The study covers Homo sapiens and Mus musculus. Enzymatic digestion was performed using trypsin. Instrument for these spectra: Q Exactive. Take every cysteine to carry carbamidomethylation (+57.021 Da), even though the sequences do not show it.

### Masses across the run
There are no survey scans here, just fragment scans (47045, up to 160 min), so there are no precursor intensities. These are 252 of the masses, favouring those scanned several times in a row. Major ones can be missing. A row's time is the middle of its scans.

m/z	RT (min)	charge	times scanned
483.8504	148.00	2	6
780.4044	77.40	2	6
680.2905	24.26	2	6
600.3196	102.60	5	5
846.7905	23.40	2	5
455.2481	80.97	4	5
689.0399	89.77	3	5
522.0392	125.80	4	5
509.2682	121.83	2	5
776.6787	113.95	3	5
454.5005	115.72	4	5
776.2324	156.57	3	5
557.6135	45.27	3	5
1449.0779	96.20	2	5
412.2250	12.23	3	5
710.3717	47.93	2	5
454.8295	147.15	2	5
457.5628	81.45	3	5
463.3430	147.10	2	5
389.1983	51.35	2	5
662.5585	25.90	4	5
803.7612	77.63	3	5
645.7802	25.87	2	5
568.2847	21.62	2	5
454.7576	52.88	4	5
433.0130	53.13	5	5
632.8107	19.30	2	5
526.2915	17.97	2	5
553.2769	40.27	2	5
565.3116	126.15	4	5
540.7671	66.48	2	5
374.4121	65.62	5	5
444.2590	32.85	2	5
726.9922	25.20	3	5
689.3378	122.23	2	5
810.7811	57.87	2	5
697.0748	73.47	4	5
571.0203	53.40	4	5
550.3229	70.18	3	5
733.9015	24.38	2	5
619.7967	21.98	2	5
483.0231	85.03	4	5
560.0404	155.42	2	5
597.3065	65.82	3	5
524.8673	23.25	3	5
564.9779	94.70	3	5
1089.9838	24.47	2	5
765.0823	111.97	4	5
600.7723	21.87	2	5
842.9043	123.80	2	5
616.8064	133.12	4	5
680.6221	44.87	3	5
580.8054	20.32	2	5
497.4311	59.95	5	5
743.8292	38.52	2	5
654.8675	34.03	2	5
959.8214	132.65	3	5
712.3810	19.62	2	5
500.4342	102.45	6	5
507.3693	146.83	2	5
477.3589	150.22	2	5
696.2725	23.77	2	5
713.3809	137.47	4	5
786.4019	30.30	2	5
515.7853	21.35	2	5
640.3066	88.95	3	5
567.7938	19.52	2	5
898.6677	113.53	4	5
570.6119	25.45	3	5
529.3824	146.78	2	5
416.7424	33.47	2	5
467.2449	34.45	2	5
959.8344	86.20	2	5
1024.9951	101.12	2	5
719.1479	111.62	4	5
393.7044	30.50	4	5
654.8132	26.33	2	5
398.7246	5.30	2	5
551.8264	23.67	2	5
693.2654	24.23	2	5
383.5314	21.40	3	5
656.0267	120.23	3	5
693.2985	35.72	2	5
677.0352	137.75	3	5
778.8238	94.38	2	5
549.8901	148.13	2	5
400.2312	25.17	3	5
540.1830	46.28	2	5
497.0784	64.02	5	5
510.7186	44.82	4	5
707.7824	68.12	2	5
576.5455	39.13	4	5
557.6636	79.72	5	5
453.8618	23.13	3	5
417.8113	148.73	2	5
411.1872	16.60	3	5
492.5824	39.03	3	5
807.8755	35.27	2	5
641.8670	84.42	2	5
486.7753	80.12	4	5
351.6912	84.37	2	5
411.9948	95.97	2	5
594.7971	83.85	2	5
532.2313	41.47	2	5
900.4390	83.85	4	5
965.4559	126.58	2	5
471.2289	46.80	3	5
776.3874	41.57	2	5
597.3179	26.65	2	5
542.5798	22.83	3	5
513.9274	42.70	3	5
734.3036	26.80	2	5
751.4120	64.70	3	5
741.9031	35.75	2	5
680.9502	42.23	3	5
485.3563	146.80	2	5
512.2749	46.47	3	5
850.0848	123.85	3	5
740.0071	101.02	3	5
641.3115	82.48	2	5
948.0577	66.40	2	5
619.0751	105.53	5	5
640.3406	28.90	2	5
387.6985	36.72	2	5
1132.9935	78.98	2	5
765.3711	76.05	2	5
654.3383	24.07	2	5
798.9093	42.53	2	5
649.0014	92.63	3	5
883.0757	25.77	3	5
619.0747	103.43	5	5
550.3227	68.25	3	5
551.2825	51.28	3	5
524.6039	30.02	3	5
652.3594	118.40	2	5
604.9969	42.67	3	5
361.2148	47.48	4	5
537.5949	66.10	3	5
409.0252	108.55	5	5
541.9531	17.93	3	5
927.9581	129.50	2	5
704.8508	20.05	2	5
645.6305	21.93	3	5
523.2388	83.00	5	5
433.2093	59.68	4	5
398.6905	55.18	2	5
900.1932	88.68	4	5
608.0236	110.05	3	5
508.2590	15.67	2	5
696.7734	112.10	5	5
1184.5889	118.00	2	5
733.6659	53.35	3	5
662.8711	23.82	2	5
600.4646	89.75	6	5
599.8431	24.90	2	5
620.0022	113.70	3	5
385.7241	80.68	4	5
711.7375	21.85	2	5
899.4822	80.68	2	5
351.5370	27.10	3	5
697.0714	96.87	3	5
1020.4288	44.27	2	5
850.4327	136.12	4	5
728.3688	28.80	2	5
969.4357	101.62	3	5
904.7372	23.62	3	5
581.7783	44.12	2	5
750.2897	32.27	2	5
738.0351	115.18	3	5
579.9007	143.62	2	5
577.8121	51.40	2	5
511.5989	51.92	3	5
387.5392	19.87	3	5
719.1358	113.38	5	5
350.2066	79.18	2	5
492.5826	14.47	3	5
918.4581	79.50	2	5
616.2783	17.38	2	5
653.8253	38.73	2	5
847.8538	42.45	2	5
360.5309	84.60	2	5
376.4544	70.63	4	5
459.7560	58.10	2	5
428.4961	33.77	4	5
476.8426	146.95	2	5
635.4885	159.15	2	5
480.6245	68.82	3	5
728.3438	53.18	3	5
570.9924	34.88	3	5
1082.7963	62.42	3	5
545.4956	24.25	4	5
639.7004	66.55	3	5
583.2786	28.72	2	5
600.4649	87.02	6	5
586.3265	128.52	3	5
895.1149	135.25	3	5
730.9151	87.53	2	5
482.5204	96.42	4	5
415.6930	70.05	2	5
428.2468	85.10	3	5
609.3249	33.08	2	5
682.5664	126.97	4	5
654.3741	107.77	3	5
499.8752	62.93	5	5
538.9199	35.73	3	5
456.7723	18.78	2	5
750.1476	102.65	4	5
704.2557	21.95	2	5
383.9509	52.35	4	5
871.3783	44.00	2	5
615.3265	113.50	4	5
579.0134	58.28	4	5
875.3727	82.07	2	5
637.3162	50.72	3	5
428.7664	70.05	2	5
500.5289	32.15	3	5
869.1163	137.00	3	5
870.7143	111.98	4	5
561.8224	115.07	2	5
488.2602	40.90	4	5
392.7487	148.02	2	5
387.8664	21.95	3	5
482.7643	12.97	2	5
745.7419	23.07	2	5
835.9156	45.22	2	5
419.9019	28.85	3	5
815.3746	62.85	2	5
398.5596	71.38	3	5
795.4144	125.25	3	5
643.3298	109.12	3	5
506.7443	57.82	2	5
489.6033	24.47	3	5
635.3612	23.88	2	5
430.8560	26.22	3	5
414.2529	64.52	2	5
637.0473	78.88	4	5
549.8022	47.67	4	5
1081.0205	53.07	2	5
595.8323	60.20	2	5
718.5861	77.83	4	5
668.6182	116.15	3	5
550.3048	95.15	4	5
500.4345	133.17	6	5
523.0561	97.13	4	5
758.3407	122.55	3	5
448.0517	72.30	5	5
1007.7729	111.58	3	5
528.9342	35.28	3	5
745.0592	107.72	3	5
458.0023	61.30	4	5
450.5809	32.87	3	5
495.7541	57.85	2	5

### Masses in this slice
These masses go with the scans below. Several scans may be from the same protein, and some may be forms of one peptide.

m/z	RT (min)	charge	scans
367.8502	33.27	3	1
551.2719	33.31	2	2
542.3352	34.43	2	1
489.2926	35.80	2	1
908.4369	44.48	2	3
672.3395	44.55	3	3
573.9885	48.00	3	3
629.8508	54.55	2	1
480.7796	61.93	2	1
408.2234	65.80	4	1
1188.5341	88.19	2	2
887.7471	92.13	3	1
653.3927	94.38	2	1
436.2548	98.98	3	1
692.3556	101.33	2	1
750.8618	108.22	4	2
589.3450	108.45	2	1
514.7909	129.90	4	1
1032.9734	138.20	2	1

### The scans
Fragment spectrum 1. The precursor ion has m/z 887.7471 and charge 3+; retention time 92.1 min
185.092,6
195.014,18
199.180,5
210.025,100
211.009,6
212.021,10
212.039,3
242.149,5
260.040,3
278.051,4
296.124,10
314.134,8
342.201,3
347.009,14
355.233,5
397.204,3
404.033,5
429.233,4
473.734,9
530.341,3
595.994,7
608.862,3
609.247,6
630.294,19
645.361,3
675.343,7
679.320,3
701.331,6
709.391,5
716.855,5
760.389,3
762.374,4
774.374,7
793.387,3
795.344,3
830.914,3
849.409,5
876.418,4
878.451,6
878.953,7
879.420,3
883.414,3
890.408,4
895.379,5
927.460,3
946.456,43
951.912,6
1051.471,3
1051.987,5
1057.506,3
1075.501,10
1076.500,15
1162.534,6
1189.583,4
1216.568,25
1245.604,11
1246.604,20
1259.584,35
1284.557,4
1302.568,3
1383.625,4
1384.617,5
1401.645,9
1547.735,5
Assignments: 675.343 [y6] | 762.374 [y7] | 849.409 [y8] | 946.456 [y9] | 473.734 [y9(2+)] | 1075.501 [y10] | 1162.534 [y11] | 1259.584 [y12] | 630.294 [y12(2+)] | 883.414 [b7] | 1302.568 [b11] | 1401.645 [b12] | 701.331 [b12(2+)] | 1057.506 [y10-H2O] | 1284.557 [b11-H2O] | 1383.625 [b12-H2O] | 1384.617 [b12-NH3] | 296.124 [internal PSE-H2O] | 314.134 [internal PSE] | 1076.500 [y10 13C]
Likeliest peptide: YKYLAEDSNMSVPSEPSSPQSSTR picked at isotope +1, probability 90%
From: Serine/threonine-protein kinase PRP4 homolog (PRP4K, Q13523)

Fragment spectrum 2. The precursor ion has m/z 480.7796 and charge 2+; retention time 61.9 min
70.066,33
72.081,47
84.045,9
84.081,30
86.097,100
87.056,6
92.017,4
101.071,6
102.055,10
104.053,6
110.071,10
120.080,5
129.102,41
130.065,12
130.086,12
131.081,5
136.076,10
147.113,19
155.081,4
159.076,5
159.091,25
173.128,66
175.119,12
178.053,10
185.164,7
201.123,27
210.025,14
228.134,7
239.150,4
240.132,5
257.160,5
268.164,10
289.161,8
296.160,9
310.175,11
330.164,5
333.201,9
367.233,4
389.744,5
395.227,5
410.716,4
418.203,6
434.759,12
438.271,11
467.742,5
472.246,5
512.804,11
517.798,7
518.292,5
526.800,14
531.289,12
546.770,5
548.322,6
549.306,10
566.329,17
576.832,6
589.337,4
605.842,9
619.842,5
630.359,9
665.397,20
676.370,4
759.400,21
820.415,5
Assignments: 147.113 [y1] | 310.175 [y2] | 438.271 [y3] | 566.329 [y4] | 665.397 [y5] | 333.201 [y5(2+)] | 389.744 [y6(2+)] | 296.160 [b3] | 395.227 [b4] | 129.102 [y1-H2O] | 130.086 [y1-NH3] | 548.322 [y4-H2O] | 549.306 [y4-NH3] | 84.045 [a1] | 155.081 [a2] | 268.164 [a3] | 367.233 [a4] | 72.081 [immonium V] | 84.081 [immonium K-NH3] | 86.097 [immonium L/I] | 101.071 [immonium Q] | 136.076 [immonium Y]
Likeliest peptide: (-17.03)-QAIVQKYK, probability 99%
From: Serine/threonine-protein kinase PRP4 homolog (PRP4K, Q13523)
Probably co-isolated: SIEVIENR (2+, m/z 480.26): 175.119 [y1] | 201.123 [b2] | 289.161 [y2] | 330.164 [b3] | 418.203 [y3] | 531.289 [y4] | 630.359 [y5] | 759.400 [y6]

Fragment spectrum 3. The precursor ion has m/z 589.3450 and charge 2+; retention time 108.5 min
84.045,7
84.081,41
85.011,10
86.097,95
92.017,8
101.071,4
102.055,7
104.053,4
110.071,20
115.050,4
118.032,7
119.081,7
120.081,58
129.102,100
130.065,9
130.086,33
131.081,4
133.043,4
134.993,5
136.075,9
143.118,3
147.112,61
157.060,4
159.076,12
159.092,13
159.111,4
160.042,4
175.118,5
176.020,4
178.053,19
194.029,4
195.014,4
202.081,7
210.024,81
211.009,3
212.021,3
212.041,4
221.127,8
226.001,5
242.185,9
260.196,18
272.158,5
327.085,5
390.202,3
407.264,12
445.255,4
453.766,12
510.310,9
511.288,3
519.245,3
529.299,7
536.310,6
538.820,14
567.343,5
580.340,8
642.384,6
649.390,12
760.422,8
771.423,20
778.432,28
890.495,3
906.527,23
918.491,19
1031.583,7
Assignments: 147.112 [y1] | 260.196 [y2] | 407.264 [y3] | 536.310 [y4] | 649.390 [y5] | 778.432 [y6] | 906.527 [y7] | 453.766 [y7(2+)] | 510.310 [y8(2+)] | 538.820 [y9(2+)] | 159.076 [b2] | 272.158 [b3] | 529.299 [b5] | 642.384 [b6] | 771.423 [b7] | 918.491 [b8] | 1031.583 [b9] | 129.102 [y1-H2O] | 130.086 [y1-NH3] | 242.185 [y2-H2O] | 760.422 [y6-H2O] | 445.255 [y7-NH3(2+)] | 511.288 [b5-H2O] | 131.081 [a2] | 890.495 [a8] | 580.340 [prec-H2O(2+)] | 390.202 [internal LEF] | 519.245 [internal ELEF] | 84.045 [immonium E-H2O] | 84.081 [immonium K-NH3] | 86.097 [immonium L/I] | 102.055 [immonium E] | 120.081 [immonium F]
Likeliest peptide: TGLKELEFLK, probability 99%
From: Serine/threonine-protein kinase PRP4 homolog (PRP4K, Q13523)

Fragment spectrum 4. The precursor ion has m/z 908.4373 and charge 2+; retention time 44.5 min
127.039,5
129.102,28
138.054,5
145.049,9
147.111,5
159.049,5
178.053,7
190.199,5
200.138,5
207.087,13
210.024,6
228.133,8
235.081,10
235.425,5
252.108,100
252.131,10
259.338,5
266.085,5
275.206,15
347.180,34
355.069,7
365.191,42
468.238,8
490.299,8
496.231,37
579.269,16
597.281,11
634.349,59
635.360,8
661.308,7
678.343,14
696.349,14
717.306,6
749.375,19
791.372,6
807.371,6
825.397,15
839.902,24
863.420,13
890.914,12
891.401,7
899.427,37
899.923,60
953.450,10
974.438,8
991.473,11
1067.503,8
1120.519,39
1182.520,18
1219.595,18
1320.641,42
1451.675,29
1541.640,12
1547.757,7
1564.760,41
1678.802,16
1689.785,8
Assignments: 147.111 [y1] | 275.206 [y2] | 490.299 [y4] | 634.349 [y6] | 749.375 [y7] | 863.420 [y8] | 991.473 [y9] | 1120.519 [y10] | 1219.595 [y11] | 1320.641 [y12] | 1451.675 [y13] | 1564.760 [y14] | 1678.802 [y15] | 839.902 [y15(2+)] | 252.108 [b2] | 365.191 [b3] | 496.231 [b4] | 597.281 [b5] | 696.349 [b6] | 825.397 [b7] | 953.450 [b8] | 1067.503 [b9] | 1182.520 [b10] | 1541.640 [b14] | 129.102 [y1-H2O] | 974.438 [y9-NH3] | 235.081 [b2-NH3] | 347.180 [b3-H2O] | 579.269 [b5-H2O] | 678.343 [b6-H2O] | 807.371 [b7-H2O] | 468.238 [a4] | 899.427 [prec-H2O(2+)] | 899.923 [prec-NH3(2+)] | 200.138 [internal NL-CO] | 228.133 [internal NL]
Likeliest peptide: HNLMTVEQNN(+0.98)GSSQKK, probability 99%
From: Serine/threonine-protein kinase PRP4 homolog (PRP4K, Q13523)

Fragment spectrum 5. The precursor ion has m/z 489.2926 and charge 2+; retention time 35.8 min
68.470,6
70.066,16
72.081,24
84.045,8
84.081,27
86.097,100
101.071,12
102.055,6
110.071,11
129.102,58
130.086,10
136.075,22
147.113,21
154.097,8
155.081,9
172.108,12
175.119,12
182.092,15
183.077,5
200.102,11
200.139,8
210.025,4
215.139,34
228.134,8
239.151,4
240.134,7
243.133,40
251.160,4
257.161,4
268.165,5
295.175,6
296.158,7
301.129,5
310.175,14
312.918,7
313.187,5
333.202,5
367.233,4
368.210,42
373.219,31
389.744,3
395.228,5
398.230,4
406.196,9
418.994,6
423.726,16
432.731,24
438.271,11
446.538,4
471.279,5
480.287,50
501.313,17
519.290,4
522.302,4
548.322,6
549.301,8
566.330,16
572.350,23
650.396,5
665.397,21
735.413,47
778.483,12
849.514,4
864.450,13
Compared with scan 2, the neutral mass is about 17.03 Da heavier. The peaks in common include that scan's y1, y2, y3, y4, y5, y5(2+) and y6(2+). Moved by the same mass: that scan's b3 to 313.187.
Assignments: 147.113 [y1] | 310.175 [y2] | 438.271 [y3] | 566.330 [y4] | 665.397 [y5] | 333.202 [y5(2+)] | 778.483 [y6] | 389.744 [y6(2+)] | 849.514 [y7] | 200.102 [b2] | 313.187 [b3] | 129.102 [y1-H2O] | 130.086 [y1-NH3] | 548.322 [y4-H2O] | 549.301 [y4-NH3] | 182.092 [b2-H2O] | 183.077 [b2-NH3] | 295.175 [b3-H2O] | 296.158 [b3-NH3] | 395.228 [b4-NH3] | 522.302 [b5-H2O] | 650.396 [b6-H2O] | 101.071 [a1] | 172.108 [a2] | 480.287 [prec-H2O(2+)] | 200.139 [internal VQ-CO] | 228.134 [internal VQ] | 257.161 [internal QK] | 519.290 [internal VQKY] | 72.081 [immonium V] | 84.045 [immonium Q-NH3] | 84.081 [immonium K-NH3] | 86.097 [immonium L/I] | 136.075 [immonium Y]
Likeliest peptide: QAIVQKYK, probability 99%
From: Serine/threonine-protein kinase PRP4 homolog (PRP4K, Q13523)
Probably co-isolated: IEYAKPTR (2+, m/z 489.27): 175.119 [y1] | 243.133 [b2] | 373.219 [y3] | 406.196 [b3] | 501.313 [y4] | 572.350 [y5] | 735.413 [y6] | 864.450 [y7]

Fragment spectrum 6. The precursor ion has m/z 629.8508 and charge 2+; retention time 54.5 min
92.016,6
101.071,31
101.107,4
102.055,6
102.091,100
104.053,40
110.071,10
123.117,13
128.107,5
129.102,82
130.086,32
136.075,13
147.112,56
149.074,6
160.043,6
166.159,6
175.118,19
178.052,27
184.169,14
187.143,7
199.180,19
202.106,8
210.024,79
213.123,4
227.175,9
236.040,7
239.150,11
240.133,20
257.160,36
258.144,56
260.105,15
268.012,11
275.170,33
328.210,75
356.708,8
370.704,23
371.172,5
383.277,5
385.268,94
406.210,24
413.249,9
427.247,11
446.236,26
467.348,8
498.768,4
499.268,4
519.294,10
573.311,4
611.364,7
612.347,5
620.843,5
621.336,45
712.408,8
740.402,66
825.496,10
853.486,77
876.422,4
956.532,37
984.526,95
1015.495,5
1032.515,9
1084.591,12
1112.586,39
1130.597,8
Assignments: 147.112 [y1] | 275.170 [y2] | 406.210 [y3] | 519.294 [y4] | 876.422 [y7] | 1032.515 [y8] | 573.311 [y9(2+)] | 227.175 [b2] | 383.277 [b3] | 611.364 [b5] | 740.402 [b6] | 370.704 [b6(2+)] | 853.486 [b7] | 427.247 [b7(2+)] | 984.526 [b8] | 1112.586 [b9] | 129.102 [y1-H2O] | 130.086 [y1-NH3] | 257.160 [y2-H2O] | 258.144 [y2-NH3] | 1015.495 [y8-NH3] | 199.180 [a2] | 712.408 [a6] | 825.496 [a7] | 956.532 [a8] | 1084.591 [a9] | 620.843 [prec-H2O(2+)] | 621.336 [prec-NH3(2+)] | 260.105 [internal MQ] | 101.071 [immonium Q] | 101.107 [immonium K] | 102.055 [immonium E] | 104.053 [immonium M]
Likeliest peptide: IIRNNELMQK, probability 99%
From: Serine/threonine-protein kinase PRP4 homolog (PRP4K, Q13523)

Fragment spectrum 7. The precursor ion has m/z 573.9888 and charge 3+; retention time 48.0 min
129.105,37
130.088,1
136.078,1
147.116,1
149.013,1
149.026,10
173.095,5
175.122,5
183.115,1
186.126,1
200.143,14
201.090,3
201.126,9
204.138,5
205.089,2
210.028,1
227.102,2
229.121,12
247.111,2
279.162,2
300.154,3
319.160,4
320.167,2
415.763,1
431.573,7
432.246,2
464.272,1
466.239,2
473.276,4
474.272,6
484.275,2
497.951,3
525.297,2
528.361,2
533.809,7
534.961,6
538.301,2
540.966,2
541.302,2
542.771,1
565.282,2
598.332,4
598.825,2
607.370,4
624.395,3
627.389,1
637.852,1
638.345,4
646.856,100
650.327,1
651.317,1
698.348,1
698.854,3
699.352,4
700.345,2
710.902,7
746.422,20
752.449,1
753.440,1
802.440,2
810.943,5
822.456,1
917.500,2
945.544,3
Assignments: 624.395 [y5] | 752.449 [y6] | 484.275 [y8(2+)] | 533.809 [y9(2+)] | 598.332 [y10(2+)] | 646.856 [y11(2+)] | 710.902 [y12(2+)] | 474.272 [y12(3+)] | 746.422 [y13(2+)] | 497.951 [y13(3+)] | 810.943 [y14(2+)] | 540.966 [y14(3+)] | 229.121 [b2] | 300.154 [b3] | 525.297 [b5] | 607.370 [y5-NH3] | 822.456 [y7-NH3] | 637.852 [y11-H2O(2+)] | 638.345 [y11-NH3(2+)] | 319.160 [b6-NH3(2+)] | 227.102 [internal PE] | 541.302 [y14(3+) 13C]
Likeliest peptide: VEAKPEVQSQPPRVR, probability 99%
From: Ras GTPase-activating protein-binding protein 2 (G3BP2, Q9UN86)

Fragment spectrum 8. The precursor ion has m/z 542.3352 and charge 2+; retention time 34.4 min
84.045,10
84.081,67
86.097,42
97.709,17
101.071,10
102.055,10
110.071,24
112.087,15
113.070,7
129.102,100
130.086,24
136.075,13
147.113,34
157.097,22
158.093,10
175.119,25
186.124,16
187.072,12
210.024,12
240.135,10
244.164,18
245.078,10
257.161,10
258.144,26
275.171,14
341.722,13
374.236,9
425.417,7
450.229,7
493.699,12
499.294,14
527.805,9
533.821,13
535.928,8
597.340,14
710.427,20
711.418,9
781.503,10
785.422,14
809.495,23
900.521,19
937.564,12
Assignments: 147.113 [y1] | 275.171 [y2] | 374.236 [y3] | 244.164 [y4(2+)] | 597.340 [b5] | 710.427 [b6] | 809.495 [b7] | 937.564 [b8] | 129.102 [y1-H2O] | 130.086 [y1-NH3] | 257.161 [y2-H2O] | 258.144 [y2-NH3] | 781.503 [a7] | 533.821 [prec-NH3(2+)] | 84.045 [immonium Q-NH3] | 84.081 [immonium K-NH3] | 86.097 [immonium L/I] | 101.071 [immonium Q] | 112.087 [immonium R-NH3]
Likeliest peptide: IQRQAIVQK, probability 95%
From: Serine/threonine-protein kinase PRP4 homolog (PRP4K, Q13523)

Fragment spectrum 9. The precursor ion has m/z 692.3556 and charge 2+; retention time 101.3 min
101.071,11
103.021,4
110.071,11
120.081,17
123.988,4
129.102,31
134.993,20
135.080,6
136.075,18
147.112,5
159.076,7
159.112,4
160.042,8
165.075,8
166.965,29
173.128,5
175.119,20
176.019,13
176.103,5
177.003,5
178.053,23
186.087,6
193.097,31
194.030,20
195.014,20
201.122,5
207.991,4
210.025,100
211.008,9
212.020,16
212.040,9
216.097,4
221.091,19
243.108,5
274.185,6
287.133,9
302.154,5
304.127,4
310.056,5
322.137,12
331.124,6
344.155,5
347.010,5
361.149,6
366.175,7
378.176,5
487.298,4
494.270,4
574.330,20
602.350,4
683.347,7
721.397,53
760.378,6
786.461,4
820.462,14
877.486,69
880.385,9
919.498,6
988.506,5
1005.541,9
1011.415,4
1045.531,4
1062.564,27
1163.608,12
Assignments: 175.119 [y1] | 274.185 [y2] | 487.298 [y4] | 574.330 [y5] | 721.397 [y6] | 820.462 [y7] | 877.486 [y8] | 1005.541 [y9] | 1062.564 [y10] | 1163.608 [y11] | 221.091 [b2] | 322.137 [b3] | 988.506 [y9-NH3] | 494.270 [y9-H2O(2+)] | 1045.531 [y10-NH3] | 304.127 [b3-H2O] | 361.149 [b4-H2O] | 880.385 [b9-NH3] | 193.097 [a2] | 683.347 [prec-H2O(2+)] | 159.076 [internal TG] | 186.087 [internal GQ] | 243.108 [internal GQG] | 287.133 [internal TGQ] | 344.155 [internal TGQG] | 101.071 [immonium Q] | 120.081 [immonium F] | 136.075 [immonium Y]
Likeliest peptide: GYTGQGVFSNVVR, probability 99%
From: Serine/threonine-protein kinase PRP4 homolog (PRP4K, Q13523)

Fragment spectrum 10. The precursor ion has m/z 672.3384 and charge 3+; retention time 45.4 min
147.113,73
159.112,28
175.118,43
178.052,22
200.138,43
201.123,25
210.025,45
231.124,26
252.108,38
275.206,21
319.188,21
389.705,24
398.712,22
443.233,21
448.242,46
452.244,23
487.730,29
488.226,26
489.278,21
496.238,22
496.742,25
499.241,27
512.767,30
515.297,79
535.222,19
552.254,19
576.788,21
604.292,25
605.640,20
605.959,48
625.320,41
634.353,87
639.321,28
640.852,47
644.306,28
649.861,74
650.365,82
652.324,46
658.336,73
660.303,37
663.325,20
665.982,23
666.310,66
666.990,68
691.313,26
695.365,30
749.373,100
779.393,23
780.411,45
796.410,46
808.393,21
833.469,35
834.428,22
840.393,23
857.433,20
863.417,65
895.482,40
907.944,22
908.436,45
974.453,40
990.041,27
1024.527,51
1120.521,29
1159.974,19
Against scan 4, the neutral mass is about 199.13 Da heavier. Recurring here: scan 4's y1, y2, y6, y7, y8 and y10. Moved by the same mass: that scan's b4 to 695.365 (b6 here), b5 to 796.410 (b7 here), b6 to 895.482 (b8 here), b7 to 1024.527 (b9 here).
Assignments: 147.113 [y1] | 275.206 [y2] | 634.353 [y6] | 749.373 [y7] | 863.417 [y8] | 496.238 [y9(2+)] | 1120.521 [y10] | 908.436 [y16(2+)] | 605.959 [y16(3+)] | 200.138 [b2] | 695.365 [b6] | 796.410 [b7] | 398.712 [b7(2+)] | 895.482 [b8] | 448.242 [b8(2+)] | 1024.527 [b9] | 512.767 [b9(2+)] | 576.788 [b10(2+)] | 974.453 [y9-NH3] | 487.730 [y9-NH3(2+)] | 552.254 [y10-NH3(2+)] | 319.188 [b3-H2O] | 779.393 [b7-NH3] | 389.705 [b7-H2O(2+)] | 496.742 [y9(2+) 13C]
Likeliest peptide: AKHNLMTVEQNN(+0.98)GSSQKK, probability 98%
From: Serine/threonine-protein kinase PRP4 homolog (PRP4K, Q13523)

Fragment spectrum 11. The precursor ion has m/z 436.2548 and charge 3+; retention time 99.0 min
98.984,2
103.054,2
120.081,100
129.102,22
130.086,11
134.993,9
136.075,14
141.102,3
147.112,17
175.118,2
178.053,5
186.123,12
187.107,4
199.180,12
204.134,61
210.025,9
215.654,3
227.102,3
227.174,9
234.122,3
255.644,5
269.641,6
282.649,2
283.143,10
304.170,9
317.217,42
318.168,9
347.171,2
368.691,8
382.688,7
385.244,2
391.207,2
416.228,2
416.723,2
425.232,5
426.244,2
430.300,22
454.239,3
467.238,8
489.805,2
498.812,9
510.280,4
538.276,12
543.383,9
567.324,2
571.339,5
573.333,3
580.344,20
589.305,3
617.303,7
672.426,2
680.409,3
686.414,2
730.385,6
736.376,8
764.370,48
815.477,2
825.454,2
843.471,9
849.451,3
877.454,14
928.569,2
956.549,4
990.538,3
Assignments: 147.112 [y1] | 204.134 [y2] | 317.217 [y3] | 430.300 [y4] | 215.654 [y4(2+)] | 543.383 [y5] | 672.426 [y6] | 385.244 [y7(2+)] | 498.812 [y9(2+)] | 580.344 [y10(2+)] | 467.238 [b3] | 234.122 [b3(2+)] | 538.276 [b4] | 269.641 [b4(2+)] | 318.168 [b5(2+)] | 764.370 [b6] | 382.688 [b6(2+)] | 877.454 [b7] | 990.538 [b8] | 129.102 [y1-H2O] | 130.086 [y1-NH3] | 186.123 [y2-H2O] | 187.107 [y2-NH3] | 489.805 [y9-H2O(2+)] | 571.339 [y10-H2O(2+)] | 283.143 [a2] | 510.280 [a4] | 736.376 [a6] | 199.180 [internal II-CO] | 227.102 [internal PE] | 227.174 [internal II] | 391.207 [internal YRA] | 454.239 [internal RAPE] | 120.081 [immonium F] | 136.075 [immonium Y]
Likeliest peptide: FYRAPEIIIGK, probability 99%
From: Serine/threonine-protein kinase PRP4 homolog (PRP4K, Q13523)

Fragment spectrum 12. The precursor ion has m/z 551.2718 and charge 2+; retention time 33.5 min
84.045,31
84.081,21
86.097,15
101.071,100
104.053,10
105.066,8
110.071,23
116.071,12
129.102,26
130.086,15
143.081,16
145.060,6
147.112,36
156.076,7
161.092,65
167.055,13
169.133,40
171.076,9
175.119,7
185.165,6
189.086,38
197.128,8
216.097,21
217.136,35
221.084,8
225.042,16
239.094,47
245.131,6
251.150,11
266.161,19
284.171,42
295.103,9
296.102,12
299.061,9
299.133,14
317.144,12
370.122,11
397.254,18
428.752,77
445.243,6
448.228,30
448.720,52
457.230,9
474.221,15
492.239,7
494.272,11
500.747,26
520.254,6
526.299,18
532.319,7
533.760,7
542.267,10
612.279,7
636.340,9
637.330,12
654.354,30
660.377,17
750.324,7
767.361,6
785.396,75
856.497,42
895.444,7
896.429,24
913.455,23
Assignments: 147.112 [y1] | 284.171 [y2] | 397.254 [y3] | 526.299 [y4] | 654.354 [y5] | 785.396 [y6] | 913.455 [y7] | 457.230 [y7(2+)] | 500.747 [y8(2+)] | 189.086 [b2] | 317.144 [b3] | 129.102 [y1-H2O] | 130.086 [y1-NH3] | 266.161 [y2-H2O] | 636.340 [y5-H2O] | 637.330 [y5-NH3] | 895.444 [y7-H2O] | 896.429 [y7-NH3] | 448.228 [y7-H2O(2+)] | 448.720 [y7-NH3(2+)] | 171.076 [b2-H2O] | 299.133 [b3-H2O] | 161.092 [a2] | 542.267 [prec-H2O(2+)] | 216.097 [internal SQ] | 251.150 [internal LH] | 84.045 [immonium E-H2O] | 84.081 [immonium K-NH3] | 86.097 [immonium L/I] | 101.071 [immonium Q] | 104.053 [immonium M] | 110.071 [immonium H]
Likeliest peptide: TSQMQELHK, probability 99%
From: U4/U6 small nuclear ribonucleoprotein Prp4 (PRPF4, O43172)

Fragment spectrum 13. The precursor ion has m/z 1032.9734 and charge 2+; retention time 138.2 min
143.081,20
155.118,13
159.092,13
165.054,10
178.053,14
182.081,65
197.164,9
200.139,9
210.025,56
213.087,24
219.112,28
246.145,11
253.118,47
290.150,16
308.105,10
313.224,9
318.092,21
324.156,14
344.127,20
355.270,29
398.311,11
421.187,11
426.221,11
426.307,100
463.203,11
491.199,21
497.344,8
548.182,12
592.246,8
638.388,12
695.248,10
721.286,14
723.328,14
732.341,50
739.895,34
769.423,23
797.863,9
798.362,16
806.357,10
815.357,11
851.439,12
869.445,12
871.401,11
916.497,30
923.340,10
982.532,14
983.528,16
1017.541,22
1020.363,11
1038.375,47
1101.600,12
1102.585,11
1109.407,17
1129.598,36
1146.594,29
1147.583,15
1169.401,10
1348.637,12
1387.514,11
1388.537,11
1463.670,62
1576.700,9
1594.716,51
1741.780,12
Assignments: 182.081 [y1] | 253.118 [y2] | 324.156 [y3] | 355.270 [b3] | 426.307 [b4] | 638.388 [b6] | 769.423 [b7] | 916.497 [b8] | 1017.541 [b9] | 1146.594 [b10] | 1348.637 [b12] | 1463.670 [b13] | 732.341 [b13(2+)] | 1594.716 [b14] | 797.863 [b14(2+)] | 1741.780 [b15] | 871.401 [b15(2+)] | 723.328 [b13-H2O(2+)] | 1576.700 [b14-H2O] | 398.311 [a4] | 143.081 [internal AA] | 213.087 [internal PD] | 219.112 [internal FA] | 290.150 [internal FAA] | 318.092 [internal SDD] | 344.127 [internal PDM] | 421.187 [internal MFAA] | 491.199 [internal PDMF] | 592.246 [internal PDMFT] | 721.286 [internal PDMFTE] | 798.362 [b14(2+) 13C]
Likeliest peptide: KLLAPDMFTESDDMFAAY, probability 50%; or KILAPDMFTESDDMFAAY, probability 50%
Leucine and isoleucine cannot be told apart here.
From: Serine/threonine-protein kinase PRP4 homolog (PRP4K, Q13523)

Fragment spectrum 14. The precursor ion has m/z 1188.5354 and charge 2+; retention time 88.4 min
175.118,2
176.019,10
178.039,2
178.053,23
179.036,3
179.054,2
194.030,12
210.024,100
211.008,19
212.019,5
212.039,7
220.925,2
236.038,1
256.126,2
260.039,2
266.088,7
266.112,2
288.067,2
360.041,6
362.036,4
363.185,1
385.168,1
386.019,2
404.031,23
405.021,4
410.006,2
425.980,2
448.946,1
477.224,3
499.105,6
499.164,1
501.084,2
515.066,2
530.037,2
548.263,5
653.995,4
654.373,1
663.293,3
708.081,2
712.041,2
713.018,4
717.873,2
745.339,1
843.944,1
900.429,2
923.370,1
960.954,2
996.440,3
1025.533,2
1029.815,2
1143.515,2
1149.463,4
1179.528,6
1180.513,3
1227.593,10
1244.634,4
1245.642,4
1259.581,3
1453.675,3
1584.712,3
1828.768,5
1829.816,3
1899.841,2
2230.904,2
Assignments: 363.185 [y3] | 477.224 [y4] | 548.263 [y5] | 663.293 [y6] | 923.370 [y8] | 1149.463 [y10] | 996.440 [y17(2+)] | 256.126 [b3] | 385.168 [b4] | 1227.593 [b11] | 1453.675 [b13] | 1584.712 [b14] | 1828.768 [b16] | 1899.841 [b17] | 1179.528 [prec-H2O(2+)]
Likeliest peptide: (+42.01)-AAAETQSLREQPEMEDANSEK, probability 90%
From: Serine/threonine-protein kinase PRP4 homolog (PRP4K, Q13523)

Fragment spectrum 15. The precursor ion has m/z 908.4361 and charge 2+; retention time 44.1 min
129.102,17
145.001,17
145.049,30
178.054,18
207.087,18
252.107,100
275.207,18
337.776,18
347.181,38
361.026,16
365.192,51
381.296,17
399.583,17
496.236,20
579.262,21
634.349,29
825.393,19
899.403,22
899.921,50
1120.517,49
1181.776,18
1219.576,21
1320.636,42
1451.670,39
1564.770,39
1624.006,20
The same precursor as scan 4 and at about the same time. Shared peaks include that scan's b7, y2, y6, y10, y11, y12, y13 and y14.
Assignments: 275.207 [y2] | 634.349 [y6] | 1120.517 [y10] | 1219.576 [y11] | 1320.636 [y12] | 1451.670 [y13] | 1564.770 [y14] | 252.107 [b2] | 365.192 [b3] | 496.236 [b4] | 825.393 [b7] | 129.102 [y1-H2O] | 347.181 [b3-H2O] | 579.262 [b5-H2O] | 899.921 [prec-NH3(2+)]
Likeliest peptide: HNLMTVEQNN(+0.98)GSSQKK, probability 95%
From: Serine/threonine-protein kinase PRP4 homolog (PRP4K, Q13523)

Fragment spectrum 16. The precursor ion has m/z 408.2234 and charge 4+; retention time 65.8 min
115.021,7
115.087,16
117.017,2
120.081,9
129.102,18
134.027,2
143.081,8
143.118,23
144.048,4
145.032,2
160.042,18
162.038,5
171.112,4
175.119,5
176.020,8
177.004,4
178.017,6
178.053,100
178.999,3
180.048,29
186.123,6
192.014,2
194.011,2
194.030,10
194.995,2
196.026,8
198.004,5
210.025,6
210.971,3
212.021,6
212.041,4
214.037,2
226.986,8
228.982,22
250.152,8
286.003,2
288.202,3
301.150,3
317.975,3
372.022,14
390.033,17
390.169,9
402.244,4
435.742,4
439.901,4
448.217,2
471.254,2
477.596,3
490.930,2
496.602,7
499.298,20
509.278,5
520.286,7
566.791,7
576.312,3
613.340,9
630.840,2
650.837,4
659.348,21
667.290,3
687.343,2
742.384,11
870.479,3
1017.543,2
Assignments: 175.119 [y1] | 288.202 [y2] | 402.244 [y3] | 499.298 [y4] | 250.152 [y4(2+)] | 742.384 [y6] | 870.479 [y7] | 435.742 [y7(2+)] | 566.791 [y9(2+)] | 630.840 [y10(2+)] | 659.348 [y11(2+)] | 439.901 [y11(3+)] | 477.596 [y12(3+)] | 496.602 [y13(3+)] | 520.286 [y14(3+)] | 143.081 [b2] | 1017.543 [b10] | 650.837 [y11-NH3(2+)] | 115.087 [a2] | 301.150 [internal GKD] | 448.217 [internal GKDF] | 120.081 [immonium F]
Likeliest peptide: AAGIGKDFKENPNLR, probability 99%
From: Serine/threonine-protein kinase PRP4 homolog (PRP4K, Q13523)

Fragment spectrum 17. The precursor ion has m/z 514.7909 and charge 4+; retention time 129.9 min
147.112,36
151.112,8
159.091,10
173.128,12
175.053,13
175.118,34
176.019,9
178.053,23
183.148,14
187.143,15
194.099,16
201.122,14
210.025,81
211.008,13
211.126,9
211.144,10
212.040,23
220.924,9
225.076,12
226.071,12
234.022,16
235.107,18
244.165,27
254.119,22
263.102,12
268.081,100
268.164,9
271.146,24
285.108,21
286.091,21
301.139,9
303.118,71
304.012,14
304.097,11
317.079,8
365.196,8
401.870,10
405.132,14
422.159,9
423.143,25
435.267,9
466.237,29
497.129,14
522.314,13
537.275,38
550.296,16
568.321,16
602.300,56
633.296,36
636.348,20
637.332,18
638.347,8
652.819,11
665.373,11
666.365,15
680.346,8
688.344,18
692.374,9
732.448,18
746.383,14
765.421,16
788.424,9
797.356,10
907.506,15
Assignments: 175.118 [y1] | 788.424 [y6] | 365.196 [b6(2+)] | 692.374 [b12(2+)]
Likeliest peptide: RTKLDDLALLEDLEKQR, probability 90%
From: Serine/threonine-protein kinase PRP4 homolog (PRP4K, Q13523)

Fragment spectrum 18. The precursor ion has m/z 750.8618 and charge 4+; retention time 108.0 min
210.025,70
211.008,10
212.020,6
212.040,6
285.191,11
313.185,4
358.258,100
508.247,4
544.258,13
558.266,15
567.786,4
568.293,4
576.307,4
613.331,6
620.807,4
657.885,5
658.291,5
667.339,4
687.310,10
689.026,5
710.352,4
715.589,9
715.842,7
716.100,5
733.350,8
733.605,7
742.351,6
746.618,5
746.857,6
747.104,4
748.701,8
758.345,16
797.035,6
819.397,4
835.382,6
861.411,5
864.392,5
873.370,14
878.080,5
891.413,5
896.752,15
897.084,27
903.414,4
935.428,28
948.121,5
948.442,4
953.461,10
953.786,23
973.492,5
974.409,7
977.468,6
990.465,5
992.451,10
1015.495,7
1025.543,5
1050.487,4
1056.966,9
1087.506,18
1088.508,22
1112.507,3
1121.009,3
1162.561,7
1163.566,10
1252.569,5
Relative to scan 16, this peptide measures about 1370.55 Da heavier. Shifted by that mass, divided by the ion's charge: that scan's y4(2+) to 935.428 (y15(2+) here), y7(2+) to 1121.009 (y18(2+) here), y11(3+) to 896.752 (y22(3+) here), y13(3+) to 953.461 (y24(3+) here).
Assignments: 558.266 [y4] | 687.310 [y5] | 758.345 [y6] | 873.370 [y7] | 974.409 [y8] | 935.428 [y15(2+)] | 992.451 [y16(2+)] | 1056.966 [y17(2+)] | 1121.009 [y18(2+)] | 896.752 [y22(3+)] | 953.461 [y24(3+)] | 313.185 [b4] | 613.331 [b7] | 576.307 [b16(3+)] | 1112.507 [y18-NH3(2+)] | 285.191 [a4] | 897.084 [y22(3+) 13C]
Likeliest peptide: AAGIGKDFKENPNLRDNWTDAEGYYR, probability 99%
From: Serine/threonine-protein kinase PRP4 homolog (PRP4K, Q13523)

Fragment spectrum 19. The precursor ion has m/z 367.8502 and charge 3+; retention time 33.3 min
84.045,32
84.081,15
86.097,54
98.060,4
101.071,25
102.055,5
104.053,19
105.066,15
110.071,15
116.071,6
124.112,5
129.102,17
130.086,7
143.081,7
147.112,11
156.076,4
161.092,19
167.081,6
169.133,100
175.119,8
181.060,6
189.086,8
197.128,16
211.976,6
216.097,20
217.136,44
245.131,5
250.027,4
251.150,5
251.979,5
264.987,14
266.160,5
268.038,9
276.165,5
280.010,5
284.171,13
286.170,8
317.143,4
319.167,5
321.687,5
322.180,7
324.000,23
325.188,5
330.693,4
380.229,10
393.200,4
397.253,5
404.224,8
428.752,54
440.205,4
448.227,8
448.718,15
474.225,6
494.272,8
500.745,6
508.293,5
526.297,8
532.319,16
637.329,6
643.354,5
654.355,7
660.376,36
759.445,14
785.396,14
Same neutral mass as scan 12, at another charge and at about the same time. Recurring here: scan 12's b3, y1, y2, y3, y4, y5, y6 and y8(2+).
Assignments: 147.112 [y1] | 284.171 [y2] | 397.253 [y3] | 526.297 [y4] | 654.355 [y5] | 785.396 [y6] | 393.200 [y6(2+)] | 500.745 [y8(2+)] | 189.086 [b2] | 317.143 [b3] | 129.102 [y1-H2O] | 130.086 [y1-NH3] | 266.160 [y2-H2O] | 380.229 [y3-NH3] | 637.329 [y5-NH3] | 319.167 [y5-NH3(2+)] | 448.227 [y7-H2O(2+)] | 448.718 [y7-NH3(2+)] | 161.092 [a2] | 84.045 [immonium E-H2O] | 84.081 [immonium K-NH3] | 86.097 [immonium L/I] | 101.071 [immonium Q] | 102.055 [immonium E] | 104.053 [immonium M] | 110.071 [immonium H]
Likeliest peptide: TSQMQELHK, probability 99%
From: U4/U6 small nuclear ribonucleoprotein Prp4 (PRPF4, O43172)

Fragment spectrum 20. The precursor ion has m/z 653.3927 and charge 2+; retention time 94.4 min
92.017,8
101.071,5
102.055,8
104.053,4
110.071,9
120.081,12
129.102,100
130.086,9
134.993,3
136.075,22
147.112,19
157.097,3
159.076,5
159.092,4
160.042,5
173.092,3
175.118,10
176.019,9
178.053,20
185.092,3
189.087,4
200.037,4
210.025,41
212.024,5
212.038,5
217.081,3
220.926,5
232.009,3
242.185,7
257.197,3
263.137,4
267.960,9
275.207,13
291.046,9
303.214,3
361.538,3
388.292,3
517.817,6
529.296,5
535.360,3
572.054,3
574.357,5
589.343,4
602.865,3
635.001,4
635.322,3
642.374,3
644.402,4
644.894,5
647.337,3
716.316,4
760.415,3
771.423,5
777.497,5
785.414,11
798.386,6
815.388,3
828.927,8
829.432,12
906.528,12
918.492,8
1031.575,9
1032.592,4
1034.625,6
Relative to scan 3, this peptide measures about 128.10 Da heavier. Shared peaks include scan 3's b2, b5, b7, b8, b9 and y1. Shifted by that mass, divided by the ion's charge: that scan's y2 to 388.292 (y3 here), y3 to 535.360 (y4 here), y6 to 906.528 (y7 here), y7 to 1034.625 (y8 here), y7(2+) to 517.817 (y8(2+) here).
Assignments: 147.112 [y1] | 275.207 [y2] | 388.292 [y3] | 535.360 [y4] | 906.528 [y7] | 1034.625 [y8] | 517.817 [y8(2+)] | 574.357 [y9(2+)] | 602.865 [y10(2+)] | 159.076 [b2] | 529.296 [b5] | 771.423 [b7] | 918.492 [b8] | 1031.575 [b9] | 129.102 [y1-H2O] | 130.086 [y1-NH3] | 257.197 [y2-H2O] | 102.055 [immonium E] | 120.081 [immonium F]
Likeliest peptide: TGLKELEFLKK, probability 99%
From: Serine/threonine-protein kinase PRP4 homolog (PRP4K, Q13523)

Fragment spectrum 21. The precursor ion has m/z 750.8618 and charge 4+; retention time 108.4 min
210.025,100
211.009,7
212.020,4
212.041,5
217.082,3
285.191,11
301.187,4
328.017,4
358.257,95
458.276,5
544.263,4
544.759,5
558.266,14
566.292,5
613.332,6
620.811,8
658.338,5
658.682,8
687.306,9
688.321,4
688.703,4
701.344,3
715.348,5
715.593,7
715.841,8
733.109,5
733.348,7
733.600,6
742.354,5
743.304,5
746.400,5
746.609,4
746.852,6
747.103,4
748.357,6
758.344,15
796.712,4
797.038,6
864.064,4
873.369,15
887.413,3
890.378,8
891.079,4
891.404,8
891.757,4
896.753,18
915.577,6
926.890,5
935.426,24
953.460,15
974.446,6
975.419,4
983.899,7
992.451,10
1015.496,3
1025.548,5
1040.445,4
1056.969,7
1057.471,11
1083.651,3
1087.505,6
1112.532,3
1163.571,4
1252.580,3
The same precursor as scan 18 and at about the same time. Recurring here: scan 18's y5, y6, y7, y15(2+), y16(2+), y17(2+), y22(3+) and y24(3+).
Assignments: 558.266 [y4] | 687.306 [y5] | 758.344 [y6] | 873.369 [y7] | 935.426 [y15(2+)] | 992.451 [y16(2+)] | 1056.969 [y17(2+)] | 796.712 [y19(3+)] | 896.753 [y22(3+)] | 953.460 [y24(3+)] | 613.332 [b7] | 566.292 [b11(2+)] | 748.357 [b20(3+)] | 746.609 [prec-NH3(4+)] | 1057.471 [y17(2+) 13C]
Likeliest peptide: AAGIGKDFKENPNLRDNWTDAEGYYR, probability 90%
From: Serine/threonine-protein kinase PRP4 homolog (PRP4K, Q13523)

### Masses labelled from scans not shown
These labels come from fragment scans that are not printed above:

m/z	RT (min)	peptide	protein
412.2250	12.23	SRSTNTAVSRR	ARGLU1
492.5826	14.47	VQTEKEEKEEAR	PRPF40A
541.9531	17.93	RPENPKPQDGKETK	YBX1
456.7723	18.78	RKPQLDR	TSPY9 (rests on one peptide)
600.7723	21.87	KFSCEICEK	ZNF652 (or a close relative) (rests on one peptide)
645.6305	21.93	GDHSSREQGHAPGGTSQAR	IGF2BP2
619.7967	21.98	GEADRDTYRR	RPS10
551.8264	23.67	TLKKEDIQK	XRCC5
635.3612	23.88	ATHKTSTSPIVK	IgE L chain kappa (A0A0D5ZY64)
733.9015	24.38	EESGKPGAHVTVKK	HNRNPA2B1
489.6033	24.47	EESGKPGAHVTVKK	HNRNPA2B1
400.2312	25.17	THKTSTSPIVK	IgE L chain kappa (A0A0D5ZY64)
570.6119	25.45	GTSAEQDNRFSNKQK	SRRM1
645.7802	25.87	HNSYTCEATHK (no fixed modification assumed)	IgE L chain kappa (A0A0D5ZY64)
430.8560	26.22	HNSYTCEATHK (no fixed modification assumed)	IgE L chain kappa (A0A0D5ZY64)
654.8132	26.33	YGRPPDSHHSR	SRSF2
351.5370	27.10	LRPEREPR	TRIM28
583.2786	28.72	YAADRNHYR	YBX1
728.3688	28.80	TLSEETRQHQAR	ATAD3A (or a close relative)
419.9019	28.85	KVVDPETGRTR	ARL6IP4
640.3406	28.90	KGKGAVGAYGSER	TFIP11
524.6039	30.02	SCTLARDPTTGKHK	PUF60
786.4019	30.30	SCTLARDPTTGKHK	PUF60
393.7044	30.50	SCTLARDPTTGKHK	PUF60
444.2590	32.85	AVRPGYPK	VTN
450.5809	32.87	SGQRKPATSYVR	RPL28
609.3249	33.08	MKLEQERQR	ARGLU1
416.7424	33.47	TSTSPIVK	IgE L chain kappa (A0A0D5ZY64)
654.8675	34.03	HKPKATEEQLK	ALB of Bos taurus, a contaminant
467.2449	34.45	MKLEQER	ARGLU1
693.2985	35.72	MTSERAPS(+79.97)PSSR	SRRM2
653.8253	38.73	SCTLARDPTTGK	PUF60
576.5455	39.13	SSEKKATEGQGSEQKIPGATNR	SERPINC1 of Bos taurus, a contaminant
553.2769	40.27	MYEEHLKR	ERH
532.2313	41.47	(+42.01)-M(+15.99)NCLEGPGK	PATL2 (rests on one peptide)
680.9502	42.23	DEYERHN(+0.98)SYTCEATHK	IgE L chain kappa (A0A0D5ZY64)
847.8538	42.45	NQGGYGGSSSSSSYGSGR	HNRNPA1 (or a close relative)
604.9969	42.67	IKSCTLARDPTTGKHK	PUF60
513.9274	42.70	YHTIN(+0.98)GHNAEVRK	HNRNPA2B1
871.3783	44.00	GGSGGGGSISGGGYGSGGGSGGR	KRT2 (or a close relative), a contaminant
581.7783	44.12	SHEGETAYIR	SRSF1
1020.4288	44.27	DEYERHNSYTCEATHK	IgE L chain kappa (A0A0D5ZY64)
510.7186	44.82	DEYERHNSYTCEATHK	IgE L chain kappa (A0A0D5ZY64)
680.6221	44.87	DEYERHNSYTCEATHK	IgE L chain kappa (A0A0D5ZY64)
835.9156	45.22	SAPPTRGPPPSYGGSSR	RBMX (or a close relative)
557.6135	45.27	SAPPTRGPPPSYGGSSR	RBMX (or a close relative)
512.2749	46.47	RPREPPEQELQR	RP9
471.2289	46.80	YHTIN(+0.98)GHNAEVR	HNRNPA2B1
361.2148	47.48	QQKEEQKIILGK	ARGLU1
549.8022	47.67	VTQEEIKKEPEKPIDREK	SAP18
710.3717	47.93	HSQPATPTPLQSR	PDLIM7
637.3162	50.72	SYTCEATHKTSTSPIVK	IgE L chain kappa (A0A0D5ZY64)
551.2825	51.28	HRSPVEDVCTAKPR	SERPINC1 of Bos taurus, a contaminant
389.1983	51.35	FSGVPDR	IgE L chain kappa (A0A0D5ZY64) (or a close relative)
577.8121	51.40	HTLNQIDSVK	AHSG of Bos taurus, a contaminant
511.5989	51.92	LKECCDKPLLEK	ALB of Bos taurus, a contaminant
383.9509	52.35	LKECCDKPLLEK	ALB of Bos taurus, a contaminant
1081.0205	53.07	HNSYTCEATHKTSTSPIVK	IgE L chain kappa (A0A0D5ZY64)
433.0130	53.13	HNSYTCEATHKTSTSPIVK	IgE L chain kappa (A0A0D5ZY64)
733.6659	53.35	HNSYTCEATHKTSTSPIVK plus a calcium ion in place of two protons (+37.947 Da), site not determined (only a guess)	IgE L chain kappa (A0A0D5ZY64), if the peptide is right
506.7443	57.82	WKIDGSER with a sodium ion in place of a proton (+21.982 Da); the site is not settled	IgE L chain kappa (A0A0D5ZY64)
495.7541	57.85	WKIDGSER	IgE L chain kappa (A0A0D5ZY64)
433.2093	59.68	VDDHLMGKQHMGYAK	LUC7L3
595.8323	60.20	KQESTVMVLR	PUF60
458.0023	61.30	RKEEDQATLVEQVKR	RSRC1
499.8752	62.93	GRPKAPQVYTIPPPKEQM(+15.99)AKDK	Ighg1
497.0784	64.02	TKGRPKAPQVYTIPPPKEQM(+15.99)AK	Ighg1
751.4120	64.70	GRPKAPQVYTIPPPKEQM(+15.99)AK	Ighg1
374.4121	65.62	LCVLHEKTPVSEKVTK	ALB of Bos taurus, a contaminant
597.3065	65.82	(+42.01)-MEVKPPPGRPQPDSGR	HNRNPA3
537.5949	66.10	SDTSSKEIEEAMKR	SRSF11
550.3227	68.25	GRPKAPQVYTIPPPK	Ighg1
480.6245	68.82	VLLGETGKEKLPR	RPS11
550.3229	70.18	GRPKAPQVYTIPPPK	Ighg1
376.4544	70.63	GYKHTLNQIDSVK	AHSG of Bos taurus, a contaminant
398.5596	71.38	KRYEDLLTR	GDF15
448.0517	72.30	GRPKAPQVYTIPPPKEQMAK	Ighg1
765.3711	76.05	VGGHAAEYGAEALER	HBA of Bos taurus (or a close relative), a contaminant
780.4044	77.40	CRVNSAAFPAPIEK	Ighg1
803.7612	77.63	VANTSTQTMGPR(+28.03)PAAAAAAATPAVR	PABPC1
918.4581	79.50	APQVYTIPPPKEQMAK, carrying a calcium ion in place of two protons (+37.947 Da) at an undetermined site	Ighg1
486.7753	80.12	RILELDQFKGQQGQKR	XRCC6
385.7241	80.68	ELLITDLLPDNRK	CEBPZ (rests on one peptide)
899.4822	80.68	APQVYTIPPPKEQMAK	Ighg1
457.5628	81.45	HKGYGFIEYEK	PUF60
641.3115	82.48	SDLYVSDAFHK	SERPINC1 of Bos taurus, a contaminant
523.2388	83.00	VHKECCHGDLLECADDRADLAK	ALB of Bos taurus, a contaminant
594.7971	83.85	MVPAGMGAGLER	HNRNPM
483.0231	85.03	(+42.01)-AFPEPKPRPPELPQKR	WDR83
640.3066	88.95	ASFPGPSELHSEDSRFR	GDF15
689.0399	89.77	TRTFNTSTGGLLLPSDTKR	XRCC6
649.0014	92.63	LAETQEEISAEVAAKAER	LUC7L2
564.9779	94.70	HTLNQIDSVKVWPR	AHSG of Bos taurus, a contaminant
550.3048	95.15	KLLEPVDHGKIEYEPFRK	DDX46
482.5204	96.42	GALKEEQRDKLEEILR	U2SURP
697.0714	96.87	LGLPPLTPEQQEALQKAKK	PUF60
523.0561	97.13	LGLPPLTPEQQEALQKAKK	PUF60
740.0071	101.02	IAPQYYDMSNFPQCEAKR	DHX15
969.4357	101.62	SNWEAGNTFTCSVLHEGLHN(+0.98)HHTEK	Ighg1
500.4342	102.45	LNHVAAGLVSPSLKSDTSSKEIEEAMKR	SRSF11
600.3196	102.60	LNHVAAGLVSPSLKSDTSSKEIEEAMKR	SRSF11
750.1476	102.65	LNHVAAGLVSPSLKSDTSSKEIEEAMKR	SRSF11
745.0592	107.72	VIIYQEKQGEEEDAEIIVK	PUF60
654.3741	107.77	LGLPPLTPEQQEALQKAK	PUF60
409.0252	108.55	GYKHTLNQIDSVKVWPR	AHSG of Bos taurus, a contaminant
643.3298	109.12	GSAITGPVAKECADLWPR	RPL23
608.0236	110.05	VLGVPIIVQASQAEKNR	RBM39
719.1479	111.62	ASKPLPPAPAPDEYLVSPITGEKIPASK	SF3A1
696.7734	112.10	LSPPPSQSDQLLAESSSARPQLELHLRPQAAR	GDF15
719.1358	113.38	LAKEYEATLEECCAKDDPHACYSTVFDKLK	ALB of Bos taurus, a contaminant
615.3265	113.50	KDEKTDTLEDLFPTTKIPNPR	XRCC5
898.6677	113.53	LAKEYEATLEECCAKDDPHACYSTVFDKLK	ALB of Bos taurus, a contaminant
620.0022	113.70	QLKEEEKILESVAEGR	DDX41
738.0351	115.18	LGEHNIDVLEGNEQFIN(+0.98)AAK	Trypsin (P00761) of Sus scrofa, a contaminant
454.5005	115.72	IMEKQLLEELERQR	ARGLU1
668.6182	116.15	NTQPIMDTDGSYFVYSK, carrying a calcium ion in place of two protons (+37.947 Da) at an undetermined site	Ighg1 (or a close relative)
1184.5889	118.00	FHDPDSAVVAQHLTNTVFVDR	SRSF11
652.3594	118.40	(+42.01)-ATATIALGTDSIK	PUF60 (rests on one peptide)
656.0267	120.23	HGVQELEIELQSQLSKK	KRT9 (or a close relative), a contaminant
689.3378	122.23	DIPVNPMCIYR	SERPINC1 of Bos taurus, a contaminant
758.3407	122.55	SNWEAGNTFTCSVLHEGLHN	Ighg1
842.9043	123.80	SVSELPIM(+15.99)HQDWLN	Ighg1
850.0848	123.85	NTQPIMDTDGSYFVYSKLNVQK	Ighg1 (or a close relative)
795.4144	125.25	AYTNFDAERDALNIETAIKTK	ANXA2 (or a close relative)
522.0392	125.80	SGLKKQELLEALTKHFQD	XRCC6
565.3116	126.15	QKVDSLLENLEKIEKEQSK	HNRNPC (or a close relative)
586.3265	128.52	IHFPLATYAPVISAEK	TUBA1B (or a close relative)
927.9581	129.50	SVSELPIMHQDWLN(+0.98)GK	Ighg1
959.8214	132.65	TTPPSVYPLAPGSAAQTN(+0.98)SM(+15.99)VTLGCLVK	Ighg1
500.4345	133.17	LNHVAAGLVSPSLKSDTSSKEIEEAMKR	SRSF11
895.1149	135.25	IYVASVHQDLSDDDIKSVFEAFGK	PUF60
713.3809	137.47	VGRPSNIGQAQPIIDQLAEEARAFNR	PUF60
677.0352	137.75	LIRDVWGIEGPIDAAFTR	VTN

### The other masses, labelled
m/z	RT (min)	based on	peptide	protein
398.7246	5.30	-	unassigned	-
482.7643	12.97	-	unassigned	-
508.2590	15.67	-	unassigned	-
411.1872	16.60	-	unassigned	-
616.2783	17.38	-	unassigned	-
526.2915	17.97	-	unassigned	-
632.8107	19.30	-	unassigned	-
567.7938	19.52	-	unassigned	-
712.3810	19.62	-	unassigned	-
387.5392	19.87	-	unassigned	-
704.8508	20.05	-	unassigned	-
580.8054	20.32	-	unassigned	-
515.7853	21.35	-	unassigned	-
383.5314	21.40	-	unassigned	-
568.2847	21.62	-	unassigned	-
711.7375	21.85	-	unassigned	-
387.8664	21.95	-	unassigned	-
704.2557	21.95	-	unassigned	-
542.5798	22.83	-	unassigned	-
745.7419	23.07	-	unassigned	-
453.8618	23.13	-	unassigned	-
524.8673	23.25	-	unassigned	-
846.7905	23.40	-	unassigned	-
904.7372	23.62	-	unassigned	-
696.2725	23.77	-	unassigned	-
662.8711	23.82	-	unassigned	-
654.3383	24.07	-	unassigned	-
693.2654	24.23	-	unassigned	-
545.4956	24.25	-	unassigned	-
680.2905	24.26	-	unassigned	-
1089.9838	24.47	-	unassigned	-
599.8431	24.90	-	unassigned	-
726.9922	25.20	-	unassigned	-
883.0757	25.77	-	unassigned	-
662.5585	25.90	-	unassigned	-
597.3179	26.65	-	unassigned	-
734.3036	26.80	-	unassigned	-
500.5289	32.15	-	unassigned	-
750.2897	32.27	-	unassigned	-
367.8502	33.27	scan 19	TSQMQELHK	PRPF4
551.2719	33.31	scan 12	TSQMQELHK	PRPF4
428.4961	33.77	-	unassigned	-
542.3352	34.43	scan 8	IQRQAIVQK	PRP4K
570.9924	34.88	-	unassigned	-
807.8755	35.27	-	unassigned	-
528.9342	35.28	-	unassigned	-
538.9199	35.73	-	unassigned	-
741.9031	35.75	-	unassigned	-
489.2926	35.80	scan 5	QAIVQKYK	PRP4K
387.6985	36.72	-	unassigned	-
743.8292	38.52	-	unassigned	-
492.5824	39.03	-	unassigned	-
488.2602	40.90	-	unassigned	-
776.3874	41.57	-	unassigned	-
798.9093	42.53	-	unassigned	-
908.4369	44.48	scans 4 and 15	HNLMTVEQNN(+0.98)GSSQKK	PRP4K
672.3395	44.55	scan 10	AKHNLMTVEQNN(+0.98)GSSQKK	PRP4K
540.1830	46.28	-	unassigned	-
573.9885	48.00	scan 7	VEAKPEVQSQPPRVR	G3BP2
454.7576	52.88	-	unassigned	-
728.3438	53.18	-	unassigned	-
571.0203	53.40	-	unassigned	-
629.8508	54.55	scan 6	IIRNNELMQK	PRP4K
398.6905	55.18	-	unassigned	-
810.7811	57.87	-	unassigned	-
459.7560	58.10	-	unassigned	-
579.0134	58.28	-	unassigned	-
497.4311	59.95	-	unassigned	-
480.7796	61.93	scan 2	(-17.03)-QAIVQKYK	PRP4K
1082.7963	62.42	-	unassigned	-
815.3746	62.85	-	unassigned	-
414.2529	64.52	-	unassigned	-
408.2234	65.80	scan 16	AAGIGKDFKENPNLR	PRP4K
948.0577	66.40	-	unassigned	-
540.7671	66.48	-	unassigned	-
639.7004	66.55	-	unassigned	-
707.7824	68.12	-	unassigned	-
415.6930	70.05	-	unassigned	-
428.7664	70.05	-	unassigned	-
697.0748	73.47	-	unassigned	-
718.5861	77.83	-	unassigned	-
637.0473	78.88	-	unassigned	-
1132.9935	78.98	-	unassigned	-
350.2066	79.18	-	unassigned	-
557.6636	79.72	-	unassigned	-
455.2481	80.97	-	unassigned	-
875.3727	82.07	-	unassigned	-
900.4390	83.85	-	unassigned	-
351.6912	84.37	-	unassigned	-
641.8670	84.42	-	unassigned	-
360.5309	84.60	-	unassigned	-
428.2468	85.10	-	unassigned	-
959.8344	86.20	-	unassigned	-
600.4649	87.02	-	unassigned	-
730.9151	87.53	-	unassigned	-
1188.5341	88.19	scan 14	(+42.01)-AAAETQSLREQPEMEDANSEK	PRP4K
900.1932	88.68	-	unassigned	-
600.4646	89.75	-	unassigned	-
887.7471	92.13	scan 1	YKYLAEDSNMSVPSEPSSPQSSTR picked at isotope +1	PRP4K
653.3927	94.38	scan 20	TGLKELEFLKK	PRP4K
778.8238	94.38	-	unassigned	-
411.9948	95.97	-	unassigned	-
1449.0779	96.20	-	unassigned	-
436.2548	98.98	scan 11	FYRAPEIIIGK	PRP4K
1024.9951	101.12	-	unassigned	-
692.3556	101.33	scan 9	GYTGQGVFSNVVR	PRP4K
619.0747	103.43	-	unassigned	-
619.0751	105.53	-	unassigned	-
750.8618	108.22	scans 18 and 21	AAGIGKDFKENPNLRDNWTDAEGYYR	PRP4K
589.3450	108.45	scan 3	TGLKELEFLK	PRP4K
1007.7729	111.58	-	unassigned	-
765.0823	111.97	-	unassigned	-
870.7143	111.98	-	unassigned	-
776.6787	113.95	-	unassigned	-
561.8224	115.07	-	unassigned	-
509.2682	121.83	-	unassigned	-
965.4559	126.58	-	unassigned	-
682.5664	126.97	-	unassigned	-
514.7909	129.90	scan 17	RTKLDDLALLEDLEKQR	PRP4K
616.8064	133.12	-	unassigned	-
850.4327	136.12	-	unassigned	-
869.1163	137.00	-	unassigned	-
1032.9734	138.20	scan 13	KLLAPDMFTESDDMFAAY (I or L uncertain)	PRP4K
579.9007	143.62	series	probably an ethoxylated polymer, in a series with steps of C2H4O	-
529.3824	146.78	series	probably an ethoxylated polymer, in a series with steps of C2H4O	-
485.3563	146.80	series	probably an ethoxylated polymer, in a series with steps of C2H4O	-
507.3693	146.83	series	probably an ethoxylated polymer, in a series with steps of C2H4O	-
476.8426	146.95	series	probably an ethoxylated polymer, in a series with steps of C2H4O	-
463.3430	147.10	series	probably an ethoxylated polymer, in a series with steps of C2H4O	-
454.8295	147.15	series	probably an ethoxylated polymer, in a series with steps of C2H4O	-
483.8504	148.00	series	probably an ethoxylated polymer, in a series with steps of C2H4O	-
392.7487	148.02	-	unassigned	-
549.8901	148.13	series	probably an ethoxylated polymer, in a series with steps of C2H4O	-
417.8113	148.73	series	probably an ethoxylated polymer, in a series with steps of C2H4O	-
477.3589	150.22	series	probably an ethoxylated polymer, in a series with steps of C2H4O	-
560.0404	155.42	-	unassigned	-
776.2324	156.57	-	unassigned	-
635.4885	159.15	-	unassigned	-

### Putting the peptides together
- Scans 1, 2, 3, 4, 5, 6, 8, 9, 10, 11, 13, 14, 15, 16, 17, 18, 20 and 21: 15 peptides of Serine/threonine-protein kinase PRP4 homolog (PRP4K, Q13523). These scans cover residues 2-22, 97-113, 543-575, 609-643, 651-676, 691-703, 718-738 and 854-864 of its 1007 residues.